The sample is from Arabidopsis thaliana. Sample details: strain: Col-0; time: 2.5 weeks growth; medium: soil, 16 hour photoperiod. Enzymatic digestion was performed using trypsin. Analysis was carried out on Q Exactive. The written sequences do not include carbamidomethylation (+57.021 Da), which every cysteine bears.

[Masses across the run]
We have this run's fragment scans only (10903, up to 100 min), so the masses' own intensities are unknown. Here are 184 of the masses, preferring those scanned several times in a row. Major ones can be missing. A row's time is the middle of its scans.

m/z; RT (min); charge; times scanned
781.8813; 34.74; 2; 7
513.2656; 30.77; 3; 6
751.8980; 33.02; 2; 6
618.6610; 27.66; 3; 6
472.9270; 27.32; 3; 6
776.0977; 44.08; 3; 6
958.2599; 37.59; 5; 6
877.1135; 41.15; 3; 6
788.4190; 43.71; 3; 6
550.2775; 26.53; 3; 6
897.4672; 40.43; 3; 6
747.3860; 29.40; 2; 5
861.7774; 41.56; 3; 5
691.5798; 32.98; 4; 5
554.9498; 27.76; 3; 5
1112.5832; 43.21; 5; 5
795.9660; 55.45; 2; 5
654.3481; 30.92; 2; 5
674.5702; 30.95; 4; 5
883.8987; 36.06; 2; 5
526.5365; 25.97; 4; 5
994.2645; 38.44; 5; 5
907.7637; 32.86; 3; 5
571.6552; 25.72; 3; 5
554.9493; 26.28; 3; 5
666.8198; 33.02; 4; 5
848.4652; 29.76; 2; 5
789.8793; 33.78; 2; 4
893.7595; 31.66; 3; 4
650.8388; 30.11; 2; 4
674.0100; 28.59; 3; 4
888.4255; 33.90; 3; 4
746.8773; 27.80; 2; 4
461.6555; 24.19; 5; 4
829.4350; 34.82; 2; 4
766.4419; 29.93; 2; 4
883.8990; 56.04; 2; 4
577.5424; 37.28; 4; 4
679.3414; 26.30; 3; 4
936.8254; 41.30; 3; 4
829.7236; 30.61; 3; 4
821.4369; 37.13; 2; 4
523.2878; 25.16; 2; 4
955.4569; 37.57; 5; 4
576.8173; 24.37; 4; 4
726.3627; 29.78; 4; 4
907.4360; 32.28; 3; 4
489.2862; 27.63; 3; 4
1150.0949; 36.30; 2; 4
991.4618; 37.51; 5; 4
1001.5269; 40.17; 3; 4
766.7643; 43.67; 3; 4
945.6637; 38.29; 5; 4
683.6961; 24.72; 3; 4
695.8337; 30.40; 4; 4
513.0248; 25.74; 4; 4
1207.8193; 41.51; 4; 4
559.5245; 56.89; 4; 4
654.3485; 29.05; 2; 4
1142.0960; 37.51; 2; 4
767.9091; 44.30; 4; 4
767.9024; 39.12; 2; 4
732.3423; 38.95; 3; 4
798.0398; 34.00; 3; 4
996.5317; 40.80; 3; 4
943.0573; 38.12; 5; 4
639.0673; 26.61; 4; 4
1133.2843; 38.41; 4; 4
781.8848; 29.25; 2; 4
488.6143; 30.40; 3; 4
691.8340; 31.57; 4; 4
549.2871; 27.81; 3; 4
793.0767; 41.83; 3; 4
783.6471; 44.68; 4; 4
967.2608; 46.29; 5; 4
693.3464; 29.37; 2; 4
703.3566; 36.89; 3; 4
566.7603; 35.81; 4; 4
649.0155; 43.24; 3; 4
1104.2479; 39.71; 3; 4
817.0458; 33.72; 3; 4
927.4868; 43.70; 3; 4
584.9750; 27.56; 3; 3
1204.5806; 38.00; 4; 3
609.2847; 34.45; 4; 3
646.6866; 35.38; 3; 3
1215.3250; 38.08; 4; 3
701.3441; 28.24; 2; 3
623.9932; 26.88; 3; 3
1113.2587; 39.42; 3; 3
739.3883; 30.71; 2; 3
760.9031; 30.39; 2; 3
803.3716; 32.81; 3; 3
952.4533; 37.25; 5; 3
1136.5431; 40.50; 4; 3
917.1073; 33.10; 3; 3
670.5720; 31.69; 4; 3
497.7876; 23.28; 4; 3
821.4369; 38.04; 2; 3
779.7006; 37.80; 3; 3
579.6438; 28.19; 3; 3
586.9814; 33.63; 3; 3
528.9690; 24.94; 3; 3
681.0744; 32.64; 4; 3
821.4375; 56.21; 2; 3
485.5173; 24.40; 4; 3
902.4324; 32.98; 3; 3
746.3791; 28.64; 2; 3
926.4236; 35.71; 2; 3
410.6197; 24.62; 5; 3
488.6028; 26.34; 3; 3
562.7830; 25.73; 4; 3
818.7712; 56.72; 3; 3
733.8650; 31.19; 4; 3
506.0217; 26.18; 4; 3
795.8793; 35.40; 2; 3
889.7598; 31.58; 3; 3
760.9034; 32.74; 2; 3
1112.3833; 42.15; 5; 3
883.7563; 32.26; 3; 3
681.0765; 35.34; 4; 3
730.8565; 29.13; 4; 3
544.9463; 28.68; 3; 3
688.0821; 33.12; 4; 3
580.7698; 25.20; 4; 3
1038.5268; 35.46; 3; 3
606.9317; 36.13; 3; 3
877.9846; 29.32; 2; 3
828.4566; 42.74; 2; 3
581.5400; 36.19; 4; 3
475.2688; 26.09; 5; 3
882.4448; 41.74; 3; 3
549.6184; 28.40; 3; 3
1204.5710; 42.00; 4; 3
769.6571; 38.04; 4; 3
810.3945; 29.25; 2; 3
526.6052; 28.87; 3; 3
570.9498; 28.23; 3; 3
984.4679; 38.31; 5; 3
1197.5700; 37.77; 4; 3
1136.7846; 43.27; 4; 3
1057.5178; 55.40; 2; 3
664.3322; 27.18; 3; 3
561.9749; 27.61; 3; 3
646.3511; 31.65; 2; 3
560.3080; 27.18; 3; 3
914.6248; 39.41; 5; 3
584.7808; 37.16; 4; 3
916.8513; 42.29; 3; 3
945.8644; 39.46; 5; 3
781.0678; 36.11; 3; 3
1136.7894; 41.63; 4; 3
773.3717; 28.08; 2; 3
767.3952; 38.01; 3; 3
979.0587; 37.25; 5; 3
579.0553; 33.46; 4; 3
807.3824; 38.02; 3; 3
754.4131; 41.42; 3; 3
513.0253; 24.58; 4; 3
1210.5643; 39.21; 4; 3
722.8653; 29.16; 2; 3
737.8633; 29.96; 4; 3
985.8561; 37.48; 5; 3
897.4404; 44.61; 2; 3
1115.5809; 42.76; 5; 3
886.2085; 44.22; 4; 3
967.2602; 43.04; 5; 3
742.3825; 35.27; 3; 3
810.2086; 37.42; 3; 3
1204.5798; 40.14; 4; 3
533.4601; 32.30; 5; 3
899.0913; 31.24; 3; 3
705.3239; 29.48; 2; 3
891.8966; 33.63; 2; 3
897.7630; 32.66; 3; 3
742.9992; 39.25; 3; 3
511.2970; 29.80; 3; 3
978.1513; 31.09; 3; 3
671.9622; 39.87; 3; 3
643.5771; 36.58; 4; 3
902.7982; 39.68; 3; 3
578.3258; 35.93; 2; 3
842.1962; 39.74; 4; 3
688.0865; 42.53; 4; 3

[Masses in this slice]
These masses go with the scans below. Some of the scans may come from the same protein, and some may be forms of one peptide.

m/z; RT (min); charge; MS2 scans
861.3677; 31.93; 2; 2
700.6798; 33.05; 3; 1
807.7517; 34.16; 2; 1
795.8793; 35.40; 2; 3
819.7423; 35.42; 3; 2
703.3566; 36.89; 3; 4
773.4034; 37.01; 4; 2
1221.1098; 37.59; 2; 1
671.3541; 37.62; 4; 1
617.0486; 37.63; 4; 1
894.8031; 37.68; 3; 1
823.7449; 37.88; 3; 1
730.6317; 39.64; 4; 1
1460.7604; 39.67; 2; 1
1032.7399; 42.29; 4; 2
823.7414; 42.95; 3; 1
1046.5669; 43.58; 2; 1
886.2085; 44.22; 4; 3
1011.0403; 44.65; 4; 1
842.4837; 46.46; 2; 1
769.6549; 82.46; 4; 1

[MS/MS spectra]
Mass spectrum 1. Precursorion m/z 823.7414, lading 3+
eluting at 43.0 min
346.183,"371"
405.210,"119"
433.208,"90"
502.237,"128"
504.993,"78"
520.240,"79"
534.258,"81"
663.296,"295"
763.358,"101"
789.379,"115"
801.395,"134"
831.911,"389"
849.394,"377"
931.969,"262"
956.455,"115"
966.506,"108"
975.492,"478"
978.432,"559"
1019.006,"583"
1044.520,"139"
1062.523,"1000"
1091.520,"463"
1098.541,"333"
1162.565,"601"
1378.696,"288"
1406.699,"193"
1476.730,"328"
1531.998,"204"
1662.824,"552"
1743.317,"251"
Proposed peptide: [Formyl]-VFASSSTVSVADKAIESVEETER
Confidence: fairly confident
Not ruled out: none in contention
Interpreted peaks: 405.210 y3; 534.258 y4; 663.296 y5; 849.394 y7; 978.432 y8; 1091.520 y9; 1162.565 y10; 1476.730 y13; 1662.824 y15; 831.911 y15^2+; 931.969 y17^2+; 975.492 y18^2+; 1019.006 y19^2+; 1062.523 y20^2+; 346.183 b3; 433.208 b4; 520.240 b5; 1378.696 b14; 502.237 b5-H2O; 789.379 b8-H2O

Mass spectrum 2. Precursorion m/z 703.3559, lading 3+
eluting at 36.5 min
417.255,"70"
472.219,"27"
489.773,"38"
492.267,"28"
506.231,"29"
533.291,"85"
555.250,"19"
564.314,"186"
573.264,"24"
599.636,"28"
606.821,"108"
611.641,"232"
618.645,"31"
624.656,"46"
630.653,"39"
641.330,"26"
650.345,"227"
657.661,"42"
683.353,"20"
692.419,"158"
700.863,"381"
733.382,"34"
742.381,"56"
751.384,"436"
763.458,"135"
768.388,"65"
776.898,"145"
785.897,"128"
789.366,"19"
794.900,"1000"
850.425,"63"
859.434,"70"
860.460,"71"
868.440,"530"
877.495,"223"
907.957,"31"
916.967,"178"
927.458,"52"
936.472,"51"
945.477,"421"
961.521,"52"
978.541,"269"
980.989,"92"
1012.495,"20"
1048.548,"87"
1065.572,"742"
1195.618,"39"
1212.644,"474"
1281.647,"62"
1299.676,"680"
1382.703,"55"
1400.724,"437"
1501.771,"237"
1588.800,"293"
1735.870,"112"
Proposed peptide: FAGPFSTTSFSTNAKFEIR
Confidence: confident
Not ruled out: none in contention
Interpreted peaks: 564.314 y4; 692.419 y5; 763.458 y6; 877.495 y7; 978.541 y8; 489.773 y8^2+; 1065.572 y9; 533.291 y9^2+; 1212.644 y10; 606.821 y10^2+; 1299.676 y11; 650.345 y11^2+; 1400.724 y12; 700.863 y12^2+; 1501.771 y13; 751.384 y13^2+; 1588.800 y14; 794.900 y14^2+; 1735.870 y15; 868.440 y15^2+; 916.967 y16^2+; 945.477 y17^2+; 630.653 y17^3+; 980.989 y18^2+; 860.460 y7-NH3; 961.521 y8-NH3; 1048.548 y9-NH3; 1195.618 y10-NH3; 641.330 y11-H2O^2+; 1382.703 y12-H2O; 742.381 y13-H2O^2+; 785.897 y14-H2O^2+; 859.434 y15-H2O^2+; 907.957 y16-H2O^2+; 936.472 y17-H2O^2+

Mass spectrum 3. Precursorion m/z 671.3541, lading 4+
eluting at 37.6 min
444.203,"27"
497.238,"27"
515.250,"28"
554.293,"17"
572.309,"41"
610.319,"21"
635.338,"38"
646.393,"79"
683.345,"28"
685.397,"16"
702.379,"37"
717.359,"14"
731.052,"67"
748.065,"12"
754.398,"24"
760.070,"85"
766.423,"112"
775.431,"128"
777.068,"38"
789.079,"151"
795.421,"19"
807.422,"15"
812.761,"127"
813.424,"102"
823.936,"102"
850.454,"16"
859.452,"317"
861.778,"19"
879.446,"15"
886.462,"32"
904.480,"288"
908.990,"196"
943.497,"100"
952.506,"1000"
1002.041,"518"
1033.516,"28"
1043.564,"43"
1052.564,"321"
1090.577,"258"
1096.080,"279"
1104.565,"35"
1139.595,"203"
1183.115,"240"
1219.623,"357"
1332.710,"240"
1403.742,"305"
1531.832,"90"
Proposed peptide: VFASSSTVSVADKAIESVEETERLK
Confidence: confident
Not ruled out: none in contention
Interpreted peaks: 646.393 y5; 775.431 y6; 904.480 y7; 1090.577 y9; 1219.623 y10; 610.319 y10^2+; 1332.710 y11; 1403.742 y12; 702.379 y12^2+; 1531.832 y13; 766.423 y13^2+; 823.936 y14^2+; 859.452 y15^2+; 908.990 y16^2+; 952.506 y17^2+; 635.338 y17^3+; 1002.041 y18^2+; 1052.564 y19^2+; 1096.080 y20^2+; 731.052 y20^3+; 1139.595 y21^2+; 760.070 y21^3+; 1183.115 y22^2+; 789.079 y22^3+; 812.761 y23^3+; 861.778 y24^3+; 886.462 y7-H2O; 850.454 y15-H2O^2+; 943.497 y17-H2O^2+; 1043.564 y19-H2O^2+

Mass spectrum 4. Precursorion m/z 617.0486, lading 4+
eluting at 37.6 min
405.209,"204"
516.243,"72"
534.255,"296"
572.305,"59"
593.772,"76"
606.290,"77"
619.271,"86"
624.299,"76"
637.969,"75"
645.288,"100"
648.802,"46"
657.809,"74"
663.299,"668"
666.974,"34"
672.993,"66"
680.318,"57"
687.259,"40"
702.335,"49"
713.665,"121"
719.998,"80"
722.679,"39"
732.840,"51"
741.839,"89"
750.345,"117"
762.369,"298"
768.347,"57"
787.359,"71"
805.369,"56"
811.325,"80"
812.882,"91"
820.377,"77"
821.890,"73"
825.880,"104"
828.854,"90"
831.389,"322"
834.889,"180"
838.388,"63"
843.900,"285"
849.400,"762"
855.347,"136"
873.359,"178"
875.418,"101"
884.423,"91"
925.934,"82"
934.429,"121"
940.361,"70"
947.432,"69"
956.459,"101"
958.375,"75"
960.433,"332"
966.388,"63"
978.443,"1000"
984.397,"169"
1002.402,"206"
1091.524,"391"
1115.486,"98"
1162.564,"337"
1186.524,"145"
Against scan 1, the neutral mass is about 4.04 Da lighter. Recurring here: scan 1's y4, y5 and y7.
Proposed peptide: VFASSSTVSVADKAIESVEETER and an aluminium ion in place of three protons (+23.958 Da), position not fixed by the fragments
Confidence: fairly confident
Not ruled out: none in contention
Interpreted peaks: 534.255 y4; 663.299 y5; 762.369 y6; 849.400 y7; 1002.402 y8; 1115.486 y9; 1186.524 y10; 657.809 y11^2+; 843.900 y15^2+; 516.243 y4-H2O; 645.288 y5-H2O; 831.389 y7-H2O; 984.397 y8-H2O; 648.802 y11-H2O^2+; 741.839 y13-H2O^2+; 834.889 y15-H2O^2+; 884.423 y16-H2O^2+

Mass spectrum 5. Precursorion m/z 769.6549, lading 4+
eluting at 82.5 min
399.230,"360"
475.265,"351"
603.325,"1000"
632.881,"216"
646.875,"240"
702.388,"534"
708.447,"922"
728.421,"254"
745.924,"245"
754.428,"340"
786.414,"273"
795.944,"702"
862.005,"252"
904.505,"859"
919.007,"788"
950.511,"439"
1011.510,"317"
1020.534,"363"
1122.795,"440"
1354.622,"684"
Proposed peptide: RIEPLVKVDEISQTIDSDSFTVQNSVR
Confidence: fairly confident
Not ruled out: none in contention
Interpreted peaks: 475.265 y4; 603.325 y5; 702.388 y6; 950.511 y8; 1354.622 y12; 399.230 b3; 708.447 b6; 646.875 b11^2+; 754.428 b13^2+; 919.007 b16^2+; 786.414 y7-NH3; 745.924 b13-NH3^2+; 795.944 b14-H2O^2+; 1011.510 b18-NH3^2+

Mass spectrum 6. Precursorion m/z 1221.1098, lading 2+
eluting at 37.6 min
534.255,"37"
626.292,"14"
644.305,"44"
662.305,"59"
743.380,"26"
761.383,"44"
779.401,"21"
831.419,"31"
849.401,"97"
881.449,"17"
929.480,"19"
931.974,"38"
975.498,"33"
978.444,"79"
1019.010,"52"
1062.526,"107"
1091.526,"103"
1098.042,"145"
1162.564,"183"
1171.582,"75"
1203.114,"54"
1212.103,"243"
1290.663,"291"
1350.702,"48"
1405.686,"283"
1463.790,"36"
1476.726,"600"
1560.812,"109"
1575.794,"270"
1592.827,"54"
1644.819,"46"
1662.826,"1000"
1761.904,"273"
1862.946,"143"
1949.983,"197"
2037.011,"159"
Relative to scan 4, the neutral mass is about 23.96 Da lighter. Recurring here: scan 4's y4 and y7. Moved by the same mass: scan 4's y8 to 978.444, y9 to 1091.526, y10 to 1162.564.
Proposed peptide: VFASSSTVSVADKAIESVEETER
Confidence: confident
Not ruled out: none in contention
Interpreted peaks: 534.255 y4; 849.401 y7; 978.444 y8; 1091.526 y9; 1162.564 y10; 1290.663 y11; 1405.686 y12; 1476.726 y13; 1575.794 y14; 1662.826 y15; 1761.904 y16; 881.449 y16^2+; 1862.946 y17; 931.974 y17^2+; 1949.983 y18; 975.498 y18^2+; 1062.526 y20^2+; 1098.042 y21^2+; 1171.582 y22^2+; 779.401 b8; 1350.702 b14; 1463.790 b15; 1592.827 b16; 2037.011 b20; 1019.010 b20^2+; 1644.819 y15-H2O; 761.383 b8-H2O; 831.419 b17-H2O^2+; 1212.103 precursor-H2O^2+

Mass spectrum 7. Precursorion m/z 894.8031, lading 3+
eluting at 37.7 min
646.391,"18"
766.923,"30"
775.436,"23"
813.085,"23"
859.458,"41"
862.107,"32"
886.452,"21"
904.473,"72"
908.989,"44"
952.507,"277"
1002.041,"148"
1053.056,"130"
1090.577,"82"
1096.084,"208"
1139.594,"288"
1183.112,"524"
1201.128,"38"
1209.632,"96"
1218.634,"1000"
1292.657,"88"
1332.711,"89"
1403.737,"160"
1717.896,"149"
The same neutral mass as scan 3, in a different charge state and at about the same time. Shared peaks include scan 3's y12, y15^2+, y16^2+, y17^2+, y18^2+, y20^2+, y21^2+ and y22^2+.
Proposed peptide: VFASSSTVSVADKAIESVEETERLK
Confidence: confident
Not ruled out: none in contention
Interpreted peaks: 646.391 y5; 775.436 y6; 904.473 y7; 1090.577 y9; 1332.711 y11; 1403.737 y12; 1717.896 y15; 859.458 y15^2+; 908.989 y16^2+; 952.507 y17^2+; 1002.041 y18^2+; 1096.084 y20^2+; 1139.594 y21^2+; 1183.112 y22^2+; 1218.634 y23^2+; 1209.632 y23-H2O^2+

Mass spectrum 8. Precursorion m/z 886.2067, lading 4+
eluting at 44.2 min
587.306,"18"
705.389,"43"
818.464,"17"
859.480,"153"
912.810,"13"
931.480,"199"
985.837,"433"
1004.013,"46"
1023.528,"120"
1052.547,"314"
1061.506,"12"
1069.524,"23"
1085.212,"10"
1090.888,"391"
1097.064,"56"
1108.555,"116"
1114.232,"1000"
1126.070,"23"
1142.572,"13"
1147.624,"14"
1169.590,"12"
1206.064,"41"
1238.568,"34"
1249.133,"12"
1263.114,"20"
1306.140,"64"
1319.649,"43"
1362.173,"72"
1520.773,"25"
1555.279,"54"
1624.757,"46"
Proposed peptide: SLADSLYGTDRGLSVSSDTRAEISELITQLESK
Confidence: fairly confident
Not ruled out: none in contention
Interpreted peaks: 705.389 y6; 818.464 y7; 1147.624 y10; 859.480 y15^2+; 1004.013 y18^2+; 1097.064 y20^2+; 931.480 y26^3+; 985.837 y27^3+; 1023.528 y28^3+; 1052.547 y29^3+; 1090.888 y30^3+; 587.306 b6; 1306.140 b25^2+

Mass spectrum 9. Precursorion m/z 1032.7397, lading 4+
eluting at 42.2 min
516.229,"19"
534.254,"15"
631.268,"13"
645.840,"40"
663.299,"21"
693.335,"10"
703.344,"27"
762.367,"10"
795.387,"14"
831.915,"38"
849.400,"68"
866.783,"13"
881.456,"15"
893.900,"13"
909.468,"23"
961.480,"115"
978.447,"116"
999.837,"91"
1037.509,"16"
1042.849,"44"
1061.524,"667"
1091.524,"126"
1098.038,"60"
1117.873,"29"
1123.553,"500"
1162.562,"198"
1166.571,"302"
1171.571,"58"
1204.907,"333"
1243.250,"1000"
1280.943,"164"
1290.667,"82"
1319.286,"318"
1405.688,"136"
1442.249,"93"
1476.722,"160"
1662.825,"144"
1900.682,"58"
Relative to scan 6, this peptide measures about 1686.72 Da heavier. The peaks in common include scan 6's y10, y11, y12, y13, y15, y16^2+, y21^2+ and y22^2+.
Proposed peptide: ATDIDDEWGQDGVERVFASSSTVSVADKAIESVEETER
Confidence: confident
Not ruled out: none in contention
Interpreted peaks: 534.254 y4; 663.299 y5; 762.367 y6; 849.400 y7; 978.447 y8; 1091.524 y9; 1162.562 y10; 1290.667 y11; 645.840 y11^2+; 1405.688 y12; 703.344 y12^2+; 1476.722 y13; 1662.825 y15; 831.915 y15^2+; 881.456 y16^2+; 1098.038 y21^2+; 1171.571 y22^2+; 909.468 y25^3+; 961.480 y27^3+; 999.837 y28^3+; 1061.524 y30^3+; 1123.553 y31^3+; 1166.571 y32^3+; 1204.907 y33^3+; 1243.250 y34^3+; 1280.943 y35^3+; 1319.286 y36^3+; 516.229 b5; 631.268 b6; 893.900 b16^2+

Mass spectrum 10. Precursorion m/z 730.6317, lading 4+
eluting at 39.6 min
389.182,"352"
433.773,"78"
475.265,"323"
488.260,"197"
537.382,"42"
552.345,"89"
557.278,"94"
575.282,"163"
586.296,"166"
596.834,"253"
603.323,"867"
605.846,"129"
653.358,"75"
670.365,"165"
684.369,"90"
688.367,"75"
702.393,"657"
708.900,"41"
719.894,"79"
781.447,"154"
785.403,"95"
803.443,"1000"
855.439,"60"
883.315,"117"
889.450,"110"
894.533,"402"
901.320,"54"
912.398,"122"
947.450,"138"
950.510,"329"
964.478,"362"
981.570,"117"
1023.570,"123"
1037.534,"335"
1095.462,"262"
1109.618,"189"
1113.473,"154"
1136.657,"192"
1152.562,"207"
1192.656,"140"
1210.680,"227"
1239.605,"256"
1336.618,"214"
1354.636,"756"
Against scan 5, the neutral mass is about 156.09 Da lighter. The peaks in common include that scan's y4, y5, y6, y8 and y12. Shifted by that mass: scan 5's b6 to 552.345 (b5 here).
Proposed peptide: IEPLVKVDEISQTIDSDSFTVQNSVR
Confidence: confident
Not ruled out: none in contention
Interpreted peaks: 475.265 y4; 603.323 y5; 702.393 y6; 803.443 y7; 950.510 y8; 1037.534 y9; 1152.562 y10; 1239.605 y11; 1354.636 y12; 552.345 b5; 894.533 b8; 1023.570 b9; 1136.657 b10; 586.296 y5-NH3; 1336.618 y12-H2O; 537.382 PLVKV internal

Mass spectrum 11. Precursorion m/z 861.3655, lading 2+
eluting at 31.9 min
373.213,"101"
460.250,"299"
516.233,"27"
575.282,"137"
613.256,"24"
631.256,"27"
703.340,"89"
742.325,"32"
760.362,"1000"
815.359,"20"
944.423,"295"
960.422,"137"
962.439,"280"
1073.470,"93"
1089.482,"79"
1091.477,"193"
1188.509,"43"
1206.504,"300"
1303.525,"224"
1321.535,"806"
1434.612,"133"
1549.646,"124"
Proposed peptide: ATDIDDEW[Oxidation]GQDGVER
Confidence: fairly confident
Not ruled out: none in contention
Interpreted peaks: 460.250 y4; 575.282 y5; 703.340 y6; 760.362 y7; 962.439 y8; 1091.477 y9; 1206.504 y10; 1321.535 y11; 1434.612 y12; 1549.646 y13; 516.233 b5; 631.256 b6; 944.423 y8-H2O; 1073.470 y9-H2O; 1188.509 y10-H2O; 1303.525 y11-H2O; 613.256 b6-H2O

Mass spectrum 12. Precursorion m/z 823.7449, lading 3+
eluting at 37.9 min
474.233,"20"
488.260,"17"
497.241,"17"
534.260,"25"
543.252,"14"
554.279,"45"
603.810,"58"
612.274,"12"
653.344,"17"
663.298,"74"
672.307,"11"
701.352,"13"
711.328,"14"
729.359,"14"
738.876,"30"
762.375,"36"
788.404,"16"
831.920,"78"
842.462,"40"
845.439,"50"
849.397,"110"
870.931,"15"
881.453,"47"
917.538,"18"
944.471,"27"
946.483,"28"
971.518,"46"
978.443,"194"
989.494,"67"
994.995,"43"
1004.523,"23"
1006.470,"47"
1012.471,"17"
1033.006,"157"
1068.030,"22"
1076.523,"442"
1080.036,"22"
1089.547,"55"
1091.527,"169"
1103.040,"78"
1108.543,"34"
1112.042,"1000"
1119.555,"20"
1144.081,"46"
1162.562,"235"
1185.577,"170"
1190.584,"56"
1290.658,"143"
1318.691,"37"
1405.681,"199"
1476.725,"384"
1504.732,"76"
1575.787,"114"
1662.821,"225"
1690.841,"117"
Same precursor as scan 1, but 5 min earlier. A modification may sit on another residue here, which would move the fragments between the two sites. The peaks in common include scan 1's y5, y7, y8, y9, y10, y13, y15 and y15^2+.
Proposed peptide: VFASSS[Formyl]TVSVADKAIESVEETER
Confidence: leaning
Not ruled out: VFASSST[Formyl]VSVADKAIESVEETER, doubtful
Positional isomers that this scan does not fully resolve.
Interpreted peaks (top candidate): 534.260 y4; 663.298 y5; 762.375 y6; 849.397 y7; 978.443 y8; 1091.527 y9; 1162.562 y10; 1290.658 y11; 1405.681 y12; 1476.725 y13; 738.876 y13^2+; 1575.787 y14; 788.404 y14^2+; 1662.821 y15; 831.920 y15^2+; 881.453 y16^2+; 989.494 y18^2+; 1076.523 y20^2+; 1112.042 y21^2+; 1185.577 y22^2+; 1033.006 b20^2+; 1103.040 y21-H2O^2+; 474.233 b5-H2O; 1690.841 b17-NH3; 845.439 b17-H2O^2+

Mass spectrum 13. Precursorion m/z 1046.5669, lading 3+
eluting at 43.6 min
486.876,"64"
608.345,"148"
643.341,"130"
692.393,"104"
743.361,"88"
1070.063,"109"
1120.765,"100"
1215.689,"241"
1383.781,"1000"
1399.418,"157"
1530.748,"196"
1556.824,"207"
Proposed peptide: AEISELITQLESKNPTPAPNEALFLLNGK
Confidence: tentative
Not ruled out: none in contention
Interpreted peaks: 1215.689 y11; 608.345 y11^2+; 1383.781 y13; 692.393 y13^2+; 643.341 b6; 1556.824 b14

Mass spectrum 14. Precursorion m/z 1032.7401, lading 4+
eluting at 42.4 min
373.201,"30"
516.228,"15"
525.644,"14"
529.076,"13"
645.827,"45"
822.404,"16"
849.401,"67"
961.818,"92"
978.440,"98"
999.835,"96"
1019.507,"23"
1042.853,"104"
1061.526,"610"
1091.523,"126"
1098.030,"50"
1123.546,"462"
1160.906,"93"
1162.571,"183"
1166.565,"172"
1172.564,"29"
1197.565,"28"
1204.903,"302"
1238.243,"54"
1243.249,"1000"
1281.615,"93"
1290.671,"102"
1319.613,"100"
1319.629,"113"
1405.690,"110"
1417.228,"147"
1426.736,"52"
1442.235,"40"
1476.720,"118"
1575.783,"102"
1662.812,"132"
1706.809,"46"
Same precursor as scan 9 and at about the same time. The peaks in common include scan 9's y15, y21^2+, y28^3+, y30^3+, y31^3+, y32^3+, y33^3+ and y34^3+.
Proposed peptide: ATDIDDEWGQDGVERVFASSSTVSVADKAIESVEETER
Confidence: fairly confident
Not ruled out: none in contention
Interpreted peaks: 849.401 y7; 978.440 y8; 1091.523 y9; 1162.571 y10; 1290.671 y11; 645.827 y11^2+; 1405.690 y12; 1476.720 y13; 1575.783 y14; 1662.812 y15; 1098.030 y21^2+; 999.835 y28^3+; 1061.526 y30^3+; 1123.546 y31^3+; 1166.565 y32^3+; 1204.903 y33^3+; 1243.249 y34^3+; 516.228 b5

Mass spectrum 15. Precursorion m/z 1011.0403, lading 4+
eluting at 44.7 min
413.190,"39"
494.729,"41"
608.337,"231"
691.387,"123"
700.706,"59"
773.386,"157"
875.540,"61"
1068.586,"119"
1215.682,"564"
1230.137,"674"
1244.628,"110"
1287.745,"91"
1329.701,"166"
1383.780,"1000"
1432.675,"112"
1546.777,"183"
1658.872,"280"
Proposed peptide: GLSVSSDTRAEISELITQLESKNPTPAPNEALFLLNGK isolated at M+1
Confidence: tentative
Not ruled out: none in contention
Interpreted peaks: 875.540 y8; 1215.682 y11; 608.337 y11^2+; 1383.780 y13; 1432.675 b14; 773.386 b15^2+; 1658.872 b16; 1230.137 b23^2+; 1068.586 y20-NH3^2+

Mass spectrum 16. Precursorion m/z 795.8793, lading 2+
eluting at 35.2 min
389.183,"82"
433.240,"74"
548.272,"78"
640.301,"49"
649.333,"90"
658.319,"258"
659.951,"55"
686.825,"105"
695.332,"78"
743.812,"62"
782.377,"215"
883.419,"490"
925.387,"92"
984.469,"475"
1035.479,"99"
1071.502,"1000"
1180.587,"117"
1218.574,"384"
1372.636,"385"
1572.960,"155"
Compared with scan 2, the neutral mass is about 517.30 Da lighter. Shifted by that mass: scan 2's y9 to 548.272 (y5 here), y10 to 695.332 (y6 here), y11 to 782.377 (y7 here), y12 to 883.419 (y8 here), y13 to 984.469 (y9 here).
Proposed peptide: FAGPFSTTSFS[Formyl]TNAK
Confidence: leaning
Not ruled out: FAGPFSTTSFST[Formyl]NAK, doubtful
Positional isomers that this scan does not fully resolve.
Interpreted peaks (top candidate): 433.240 y4; 548.272 y5; 695.332 y6; 782.377 y7; 883.419 y8; 984.469 y9; 1071.502 y10; 1218.574 y11; 658.319 y12^2+; 1372.636 y13; 686.825 y13^2+; 389.183 GPFS internal

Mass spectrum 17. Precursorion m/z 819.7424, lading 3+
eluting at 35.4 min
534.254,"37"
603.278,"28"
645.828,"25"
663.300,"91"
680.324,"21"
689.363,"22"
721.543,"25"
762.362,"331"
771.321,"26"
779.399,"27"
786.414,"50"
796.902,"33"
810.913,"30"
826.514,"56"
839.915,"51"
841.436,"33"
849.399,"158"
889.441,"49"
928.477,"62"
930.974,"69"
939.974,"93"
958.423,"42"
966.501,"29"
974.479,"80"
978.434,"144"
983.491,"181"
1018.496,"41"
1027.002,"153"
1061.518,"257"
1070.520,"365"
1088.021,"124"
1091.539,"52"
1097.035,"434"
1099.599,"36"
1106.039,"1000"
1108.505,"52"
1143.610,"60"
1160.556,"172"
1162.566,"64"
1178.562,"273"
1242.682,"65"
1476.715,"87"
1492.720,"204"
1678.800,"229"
Proposed peptide: VFASSSTVSVADKSIESVEETER
Confidence: confident
Not ruled out: none in contention
Interpreted peaks: 534.254 y4; 663.300 y5; 762.362 y6; 849.399 y7; 978.434 y8; 1091.539 y9; 1178.562 y10; 1492.720 y13; 1678.800 y15; 839.915 y15^2+; 889.441 y16^2+; 939.974 y17^2+; 983.491 y18^2+; 1070.520 y20^2+; 1106.039 y21^2+; 680.324 b7; 779.399 b8; 1027.002 b20^2+; 1160.556 y10-H2O; 930.974 y17-H2O^2+; 974.479 y18-H2O^2+; 1061.518 y20-H2O^2+; 1097.035 y21-H2O^2+; 1018.496 b20-NH3^2+

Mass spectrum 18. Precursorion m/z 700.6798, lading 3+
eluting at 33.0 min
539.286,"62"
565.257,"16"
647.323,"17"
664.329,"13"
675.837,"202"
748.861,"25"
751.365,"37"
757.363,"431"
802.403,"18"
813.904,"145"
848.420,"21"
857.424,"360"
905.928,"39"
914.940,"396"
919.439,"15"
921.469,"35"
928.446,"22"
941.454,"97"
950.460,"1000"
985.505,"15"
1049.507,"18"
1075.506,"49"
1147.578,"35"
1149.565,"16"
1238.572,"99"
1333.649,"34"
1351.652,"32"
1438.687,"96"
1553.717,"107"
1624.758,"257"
Proposed peptide: SLADSLYGTDRGLSVSSDTR
Confidence: confident
Not ruled out: none in contention
Interpreted peaks: 565.257 y5; 664.329 y6; 751.365 y7; 921.469 y9; 539.286 y10^2+; 647.323 y12^2+; 675.837 y13^2+; 757.363 y14^2+; 813.904 y15^2+; 857.424 y16^2+; 914.940 y17^2+; 950.460 y18^2+; 1333.649 y13-NH3; 748.861 y14-NH3^2+; 848.420 y16-H2O^2+; 905.928 y17-H2O^2+; 941.454 y18-H2O^2+

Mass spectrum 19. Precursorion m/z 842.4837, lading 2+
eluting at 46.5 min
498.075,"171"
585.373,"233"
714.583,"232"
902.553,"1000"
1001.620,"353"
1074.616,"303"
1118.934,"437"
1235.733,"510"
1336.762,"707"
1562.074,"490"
Proposed peptide: LAYTSFVGLFPLLSR
Confidence: fairly confident
Not ruled out: none in contention
Interpreted peaks: 585.373 y5; 902.553 y8; 1001.620 y9; 1235.733 y11; 1336.762 y12

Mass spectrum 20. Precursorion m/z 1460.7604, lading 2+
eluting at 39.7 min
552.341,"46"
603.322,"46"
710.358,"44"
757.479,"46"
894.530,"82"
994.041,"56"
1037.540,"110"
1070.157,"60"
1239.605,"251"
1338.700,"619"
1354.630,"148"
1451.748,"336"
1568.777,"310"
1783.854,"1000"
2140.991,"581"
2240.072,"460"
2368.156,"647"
Proposed peptide: IEPLVKVDEISQTIDSDSFTVQNSVR isolated at M+1
Confidence: fairly confident
Not ruled out: none in contention
Interpreted peaks: 603.322 y5; 1037.540 y9; 1239.605 y11; 1354.630 y12; 1568.777 y14; 1783.854 y16; 2140.991 y19; 2240.072 y20; 2368.156 y21; 552.341 b5; 894.530 b8; 1451.748 precursor-NH3^2+

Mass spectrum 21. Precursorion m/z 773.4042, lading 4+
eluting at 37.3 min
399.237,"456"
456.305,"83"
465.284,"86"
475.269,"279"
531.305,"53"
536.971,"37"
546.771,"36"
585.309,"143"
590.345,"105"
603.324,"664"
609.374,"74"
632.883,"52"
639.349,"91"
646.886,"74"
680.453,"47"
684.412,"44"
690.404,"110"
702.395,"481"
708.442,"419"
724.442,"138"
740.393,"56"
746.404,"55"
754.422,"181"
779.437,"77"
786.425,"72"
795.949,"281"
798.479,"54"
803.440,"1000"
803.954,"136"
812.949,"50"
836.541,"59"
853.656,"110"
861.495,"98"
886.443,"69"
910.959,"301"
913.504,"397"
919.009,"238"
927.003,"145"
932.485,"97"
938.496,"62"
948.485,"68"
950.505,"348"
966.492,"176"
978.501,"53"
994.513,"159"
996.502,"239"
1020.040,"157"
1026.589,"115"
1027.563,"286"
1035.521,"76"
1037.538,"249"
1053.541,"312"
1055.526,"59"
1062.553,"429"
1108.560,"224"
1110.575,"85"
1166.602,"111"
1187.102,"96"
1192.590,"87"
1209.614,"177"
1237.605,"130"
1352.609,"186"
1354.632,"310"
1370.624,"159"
Proposed peptide: RIEPLVKVDEISQTIDSDSFTVQN[Deamidated]SIR
Confidence: leaning
Not ruled out: RIEPLVKVDEISQTIDSDSFTVQ[Deamidated]NSIR, doubtful
Interpreted peaks (top candidate): 399.237 b3; 609.374 b5; 708.442 b6; 836.541 b7; 590.345 b10^2+; 646.886 b11^2+; 690.404 b12^2+; 536.971 b14^3+; 861.495 b15^2+; 919.009 b16^2+; 1020.040 b18^2+; 948.485 y8-NH3; 1035.521 y9-NH3; 1352.609 y12-NH3; 795.949 b14-H2O^2+; 680.453 a6

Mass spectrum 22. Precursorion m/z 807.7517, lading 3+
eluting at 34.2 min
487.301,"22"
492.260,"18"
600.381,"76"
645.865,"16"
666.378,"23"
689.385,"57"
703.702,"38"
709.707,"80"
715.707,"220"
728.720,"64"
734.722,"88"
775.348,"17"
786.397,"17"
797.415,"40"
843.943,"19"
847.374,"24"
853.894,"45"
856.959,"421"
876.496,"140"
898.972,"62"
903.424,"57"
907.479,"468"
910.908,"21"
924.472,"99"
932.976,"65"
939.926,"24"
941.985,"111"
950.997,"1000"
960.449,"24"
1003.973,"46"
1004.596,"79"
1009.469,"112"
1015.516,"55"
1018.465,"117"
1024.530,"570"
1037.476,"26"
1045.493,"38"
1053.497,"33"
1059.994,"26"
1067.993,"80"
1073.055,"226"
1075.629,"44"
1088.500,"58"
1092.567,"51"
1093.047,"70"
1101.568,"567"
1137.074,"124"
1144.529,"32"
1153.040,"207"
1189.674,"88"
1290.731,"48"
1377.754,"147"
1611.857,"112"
Proposed peptide: FAGPFSTTSFSTNAKFEIRSPK isolated at M+1
Confidence: confident
Not ruled out: none in contention
Interpreted peaks: 487.301 y4; 600.381 y5; 876.496 y7; 1004.596 y8; 1075.629 y9; 1189.674 y10; 1290.731 y11; 645.865 y11^2+; 1377.754 y12; 689.385 y12^2+; 1611.857 y14; 856.959 y15^2+; 907.479 y16^2+; 950.997 y17^2+; 1024.530 y18^2+; 1073.055 y19^2+; 715.707 y19^3+; 1101.568 y20^2+; 898.972 y16-NH3^2+; 941.985 y17-H2O^2+; 1015.516 y18-H2O^2+; 1092.567 y20-H2O^2+; 1093.047 y20-NH3^2+

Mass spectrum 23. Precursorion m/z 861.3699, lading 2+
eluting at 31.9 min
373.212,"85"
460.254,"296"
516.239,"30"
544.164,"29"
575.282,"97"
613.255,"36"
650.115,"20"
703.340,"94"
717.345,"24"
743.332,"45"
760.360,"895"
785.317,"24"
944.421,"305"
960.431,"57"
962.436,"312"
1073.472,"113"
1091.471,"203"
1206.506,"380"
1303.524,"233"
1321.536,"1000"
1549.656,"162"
The same precursor as scan 11 and at about the same time. Shared peaks include scan 11's y5, y6, y7, y8, y9, y10, y11 and y13.
Proposed peptide: ATDIDDEW[Oxidation]GQDGVER
Confidence: fairly confident
Not ruled out: none in contention
Interpreted peaks: 460.254 y4; 575.282 y5; 703.340 y6; 760.360 y7; 962.436 y8; 1091.471 y9; 1206.506 y10; 1321.536 y11; 1549.656 y13; 743.332 y7-NH3; 944.421 y8-H2O; 1073.472 y9-H2O; 1303.524 y11-H2O; 613.255 b6-H2O

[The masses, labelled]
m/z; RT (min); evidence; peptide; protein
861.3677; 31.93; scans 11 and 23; ATDIDDEW[Oxidation]GQDGVER; PAP1
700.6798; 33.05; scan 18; SLADSLYGTDRGLSVSSDTR; PAP1
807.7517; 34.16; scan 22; FAGPFSTTSFSTNAKFEIRSPK isolated at M+1; PAP1
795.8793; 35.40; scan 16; FAGPFSTTSFS[Formyl]TNAK (site uncertain); PAP1
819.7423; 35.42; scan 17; VFASSSTVSVADKSIESVEETER; a variant or close relative of PAP1
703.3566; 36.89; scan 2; FAGPFSTTSFSTNAKFEIR; PAP1
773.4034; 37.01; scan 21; RIEPLVKVDEISQTIDSDSFTVQN[Deamidated]SIR (uncertain); a variant or close relative of PAP1
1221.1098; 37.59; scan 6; VFASSSTVSVADKAIESVEETER; PAP1
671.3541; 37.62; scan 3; VFASSSTVSVADKAIESVEETERLK; PAP1
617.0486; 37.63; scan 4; VFASSSTVSVADKAIESVEETER with an aluminium ion in place of three protons (+23.958 Da); the site is not settled; PAP1
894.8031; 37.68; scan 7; VFASSSTVSVADKAIESVEETERLK; PAP1
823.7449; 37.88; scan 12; VFASSS[Formyl]TVSVADKAIESVEETER (site uncertain); PAP1
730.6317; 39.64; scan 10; IEPLVKVDEISQTIDSDSFTVQNSVR; PAP1
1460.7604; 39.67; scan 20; IEPLVKVDEISQTIDSDSFTVQNSVR isolated at M+1; PAP1
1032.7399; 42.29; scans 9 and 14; ATDIDDEWGQDGVERVFASSSTVSVADKAIESVEETER; PAP1
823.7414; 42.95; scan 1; [Formyl]-VFASSSTVSVADKAIESVEETER; PAP1
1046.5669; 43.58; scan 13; AEISELITQLESKNPTPAPNEALFLLNGK (uncertain); PAP1, if the peptide is right
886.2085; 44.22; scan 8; SLADSLYGTDRGLSVSSDTRAEISELITQLESK; PAP1
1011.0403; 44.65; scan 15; GLSVSSDTRAEISELITQLESKNPTPAPNEALFLLNGK isolated at M+1 (uncertain); PAP1, if the peptide is right
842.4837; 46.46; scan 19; LAYTSFVGLFPLLSR; PAP1
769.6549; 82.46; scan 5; RIEPLVKVDEISQTIDSDSFTVQNSVR; PAP1

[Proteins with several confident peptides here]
- Scans 1, 2, 3, 4, 5, 6, 7, 8, 9, 10, 11, 12, 14, 16, 17, 18, 19, 20, 21, 22 and 23: 14 peptides of Probable plastid-lipid-associated protein 1, chloroplastic (PAP1, O81439) or of its close relatives. Scans 13 and 15 may belong here too.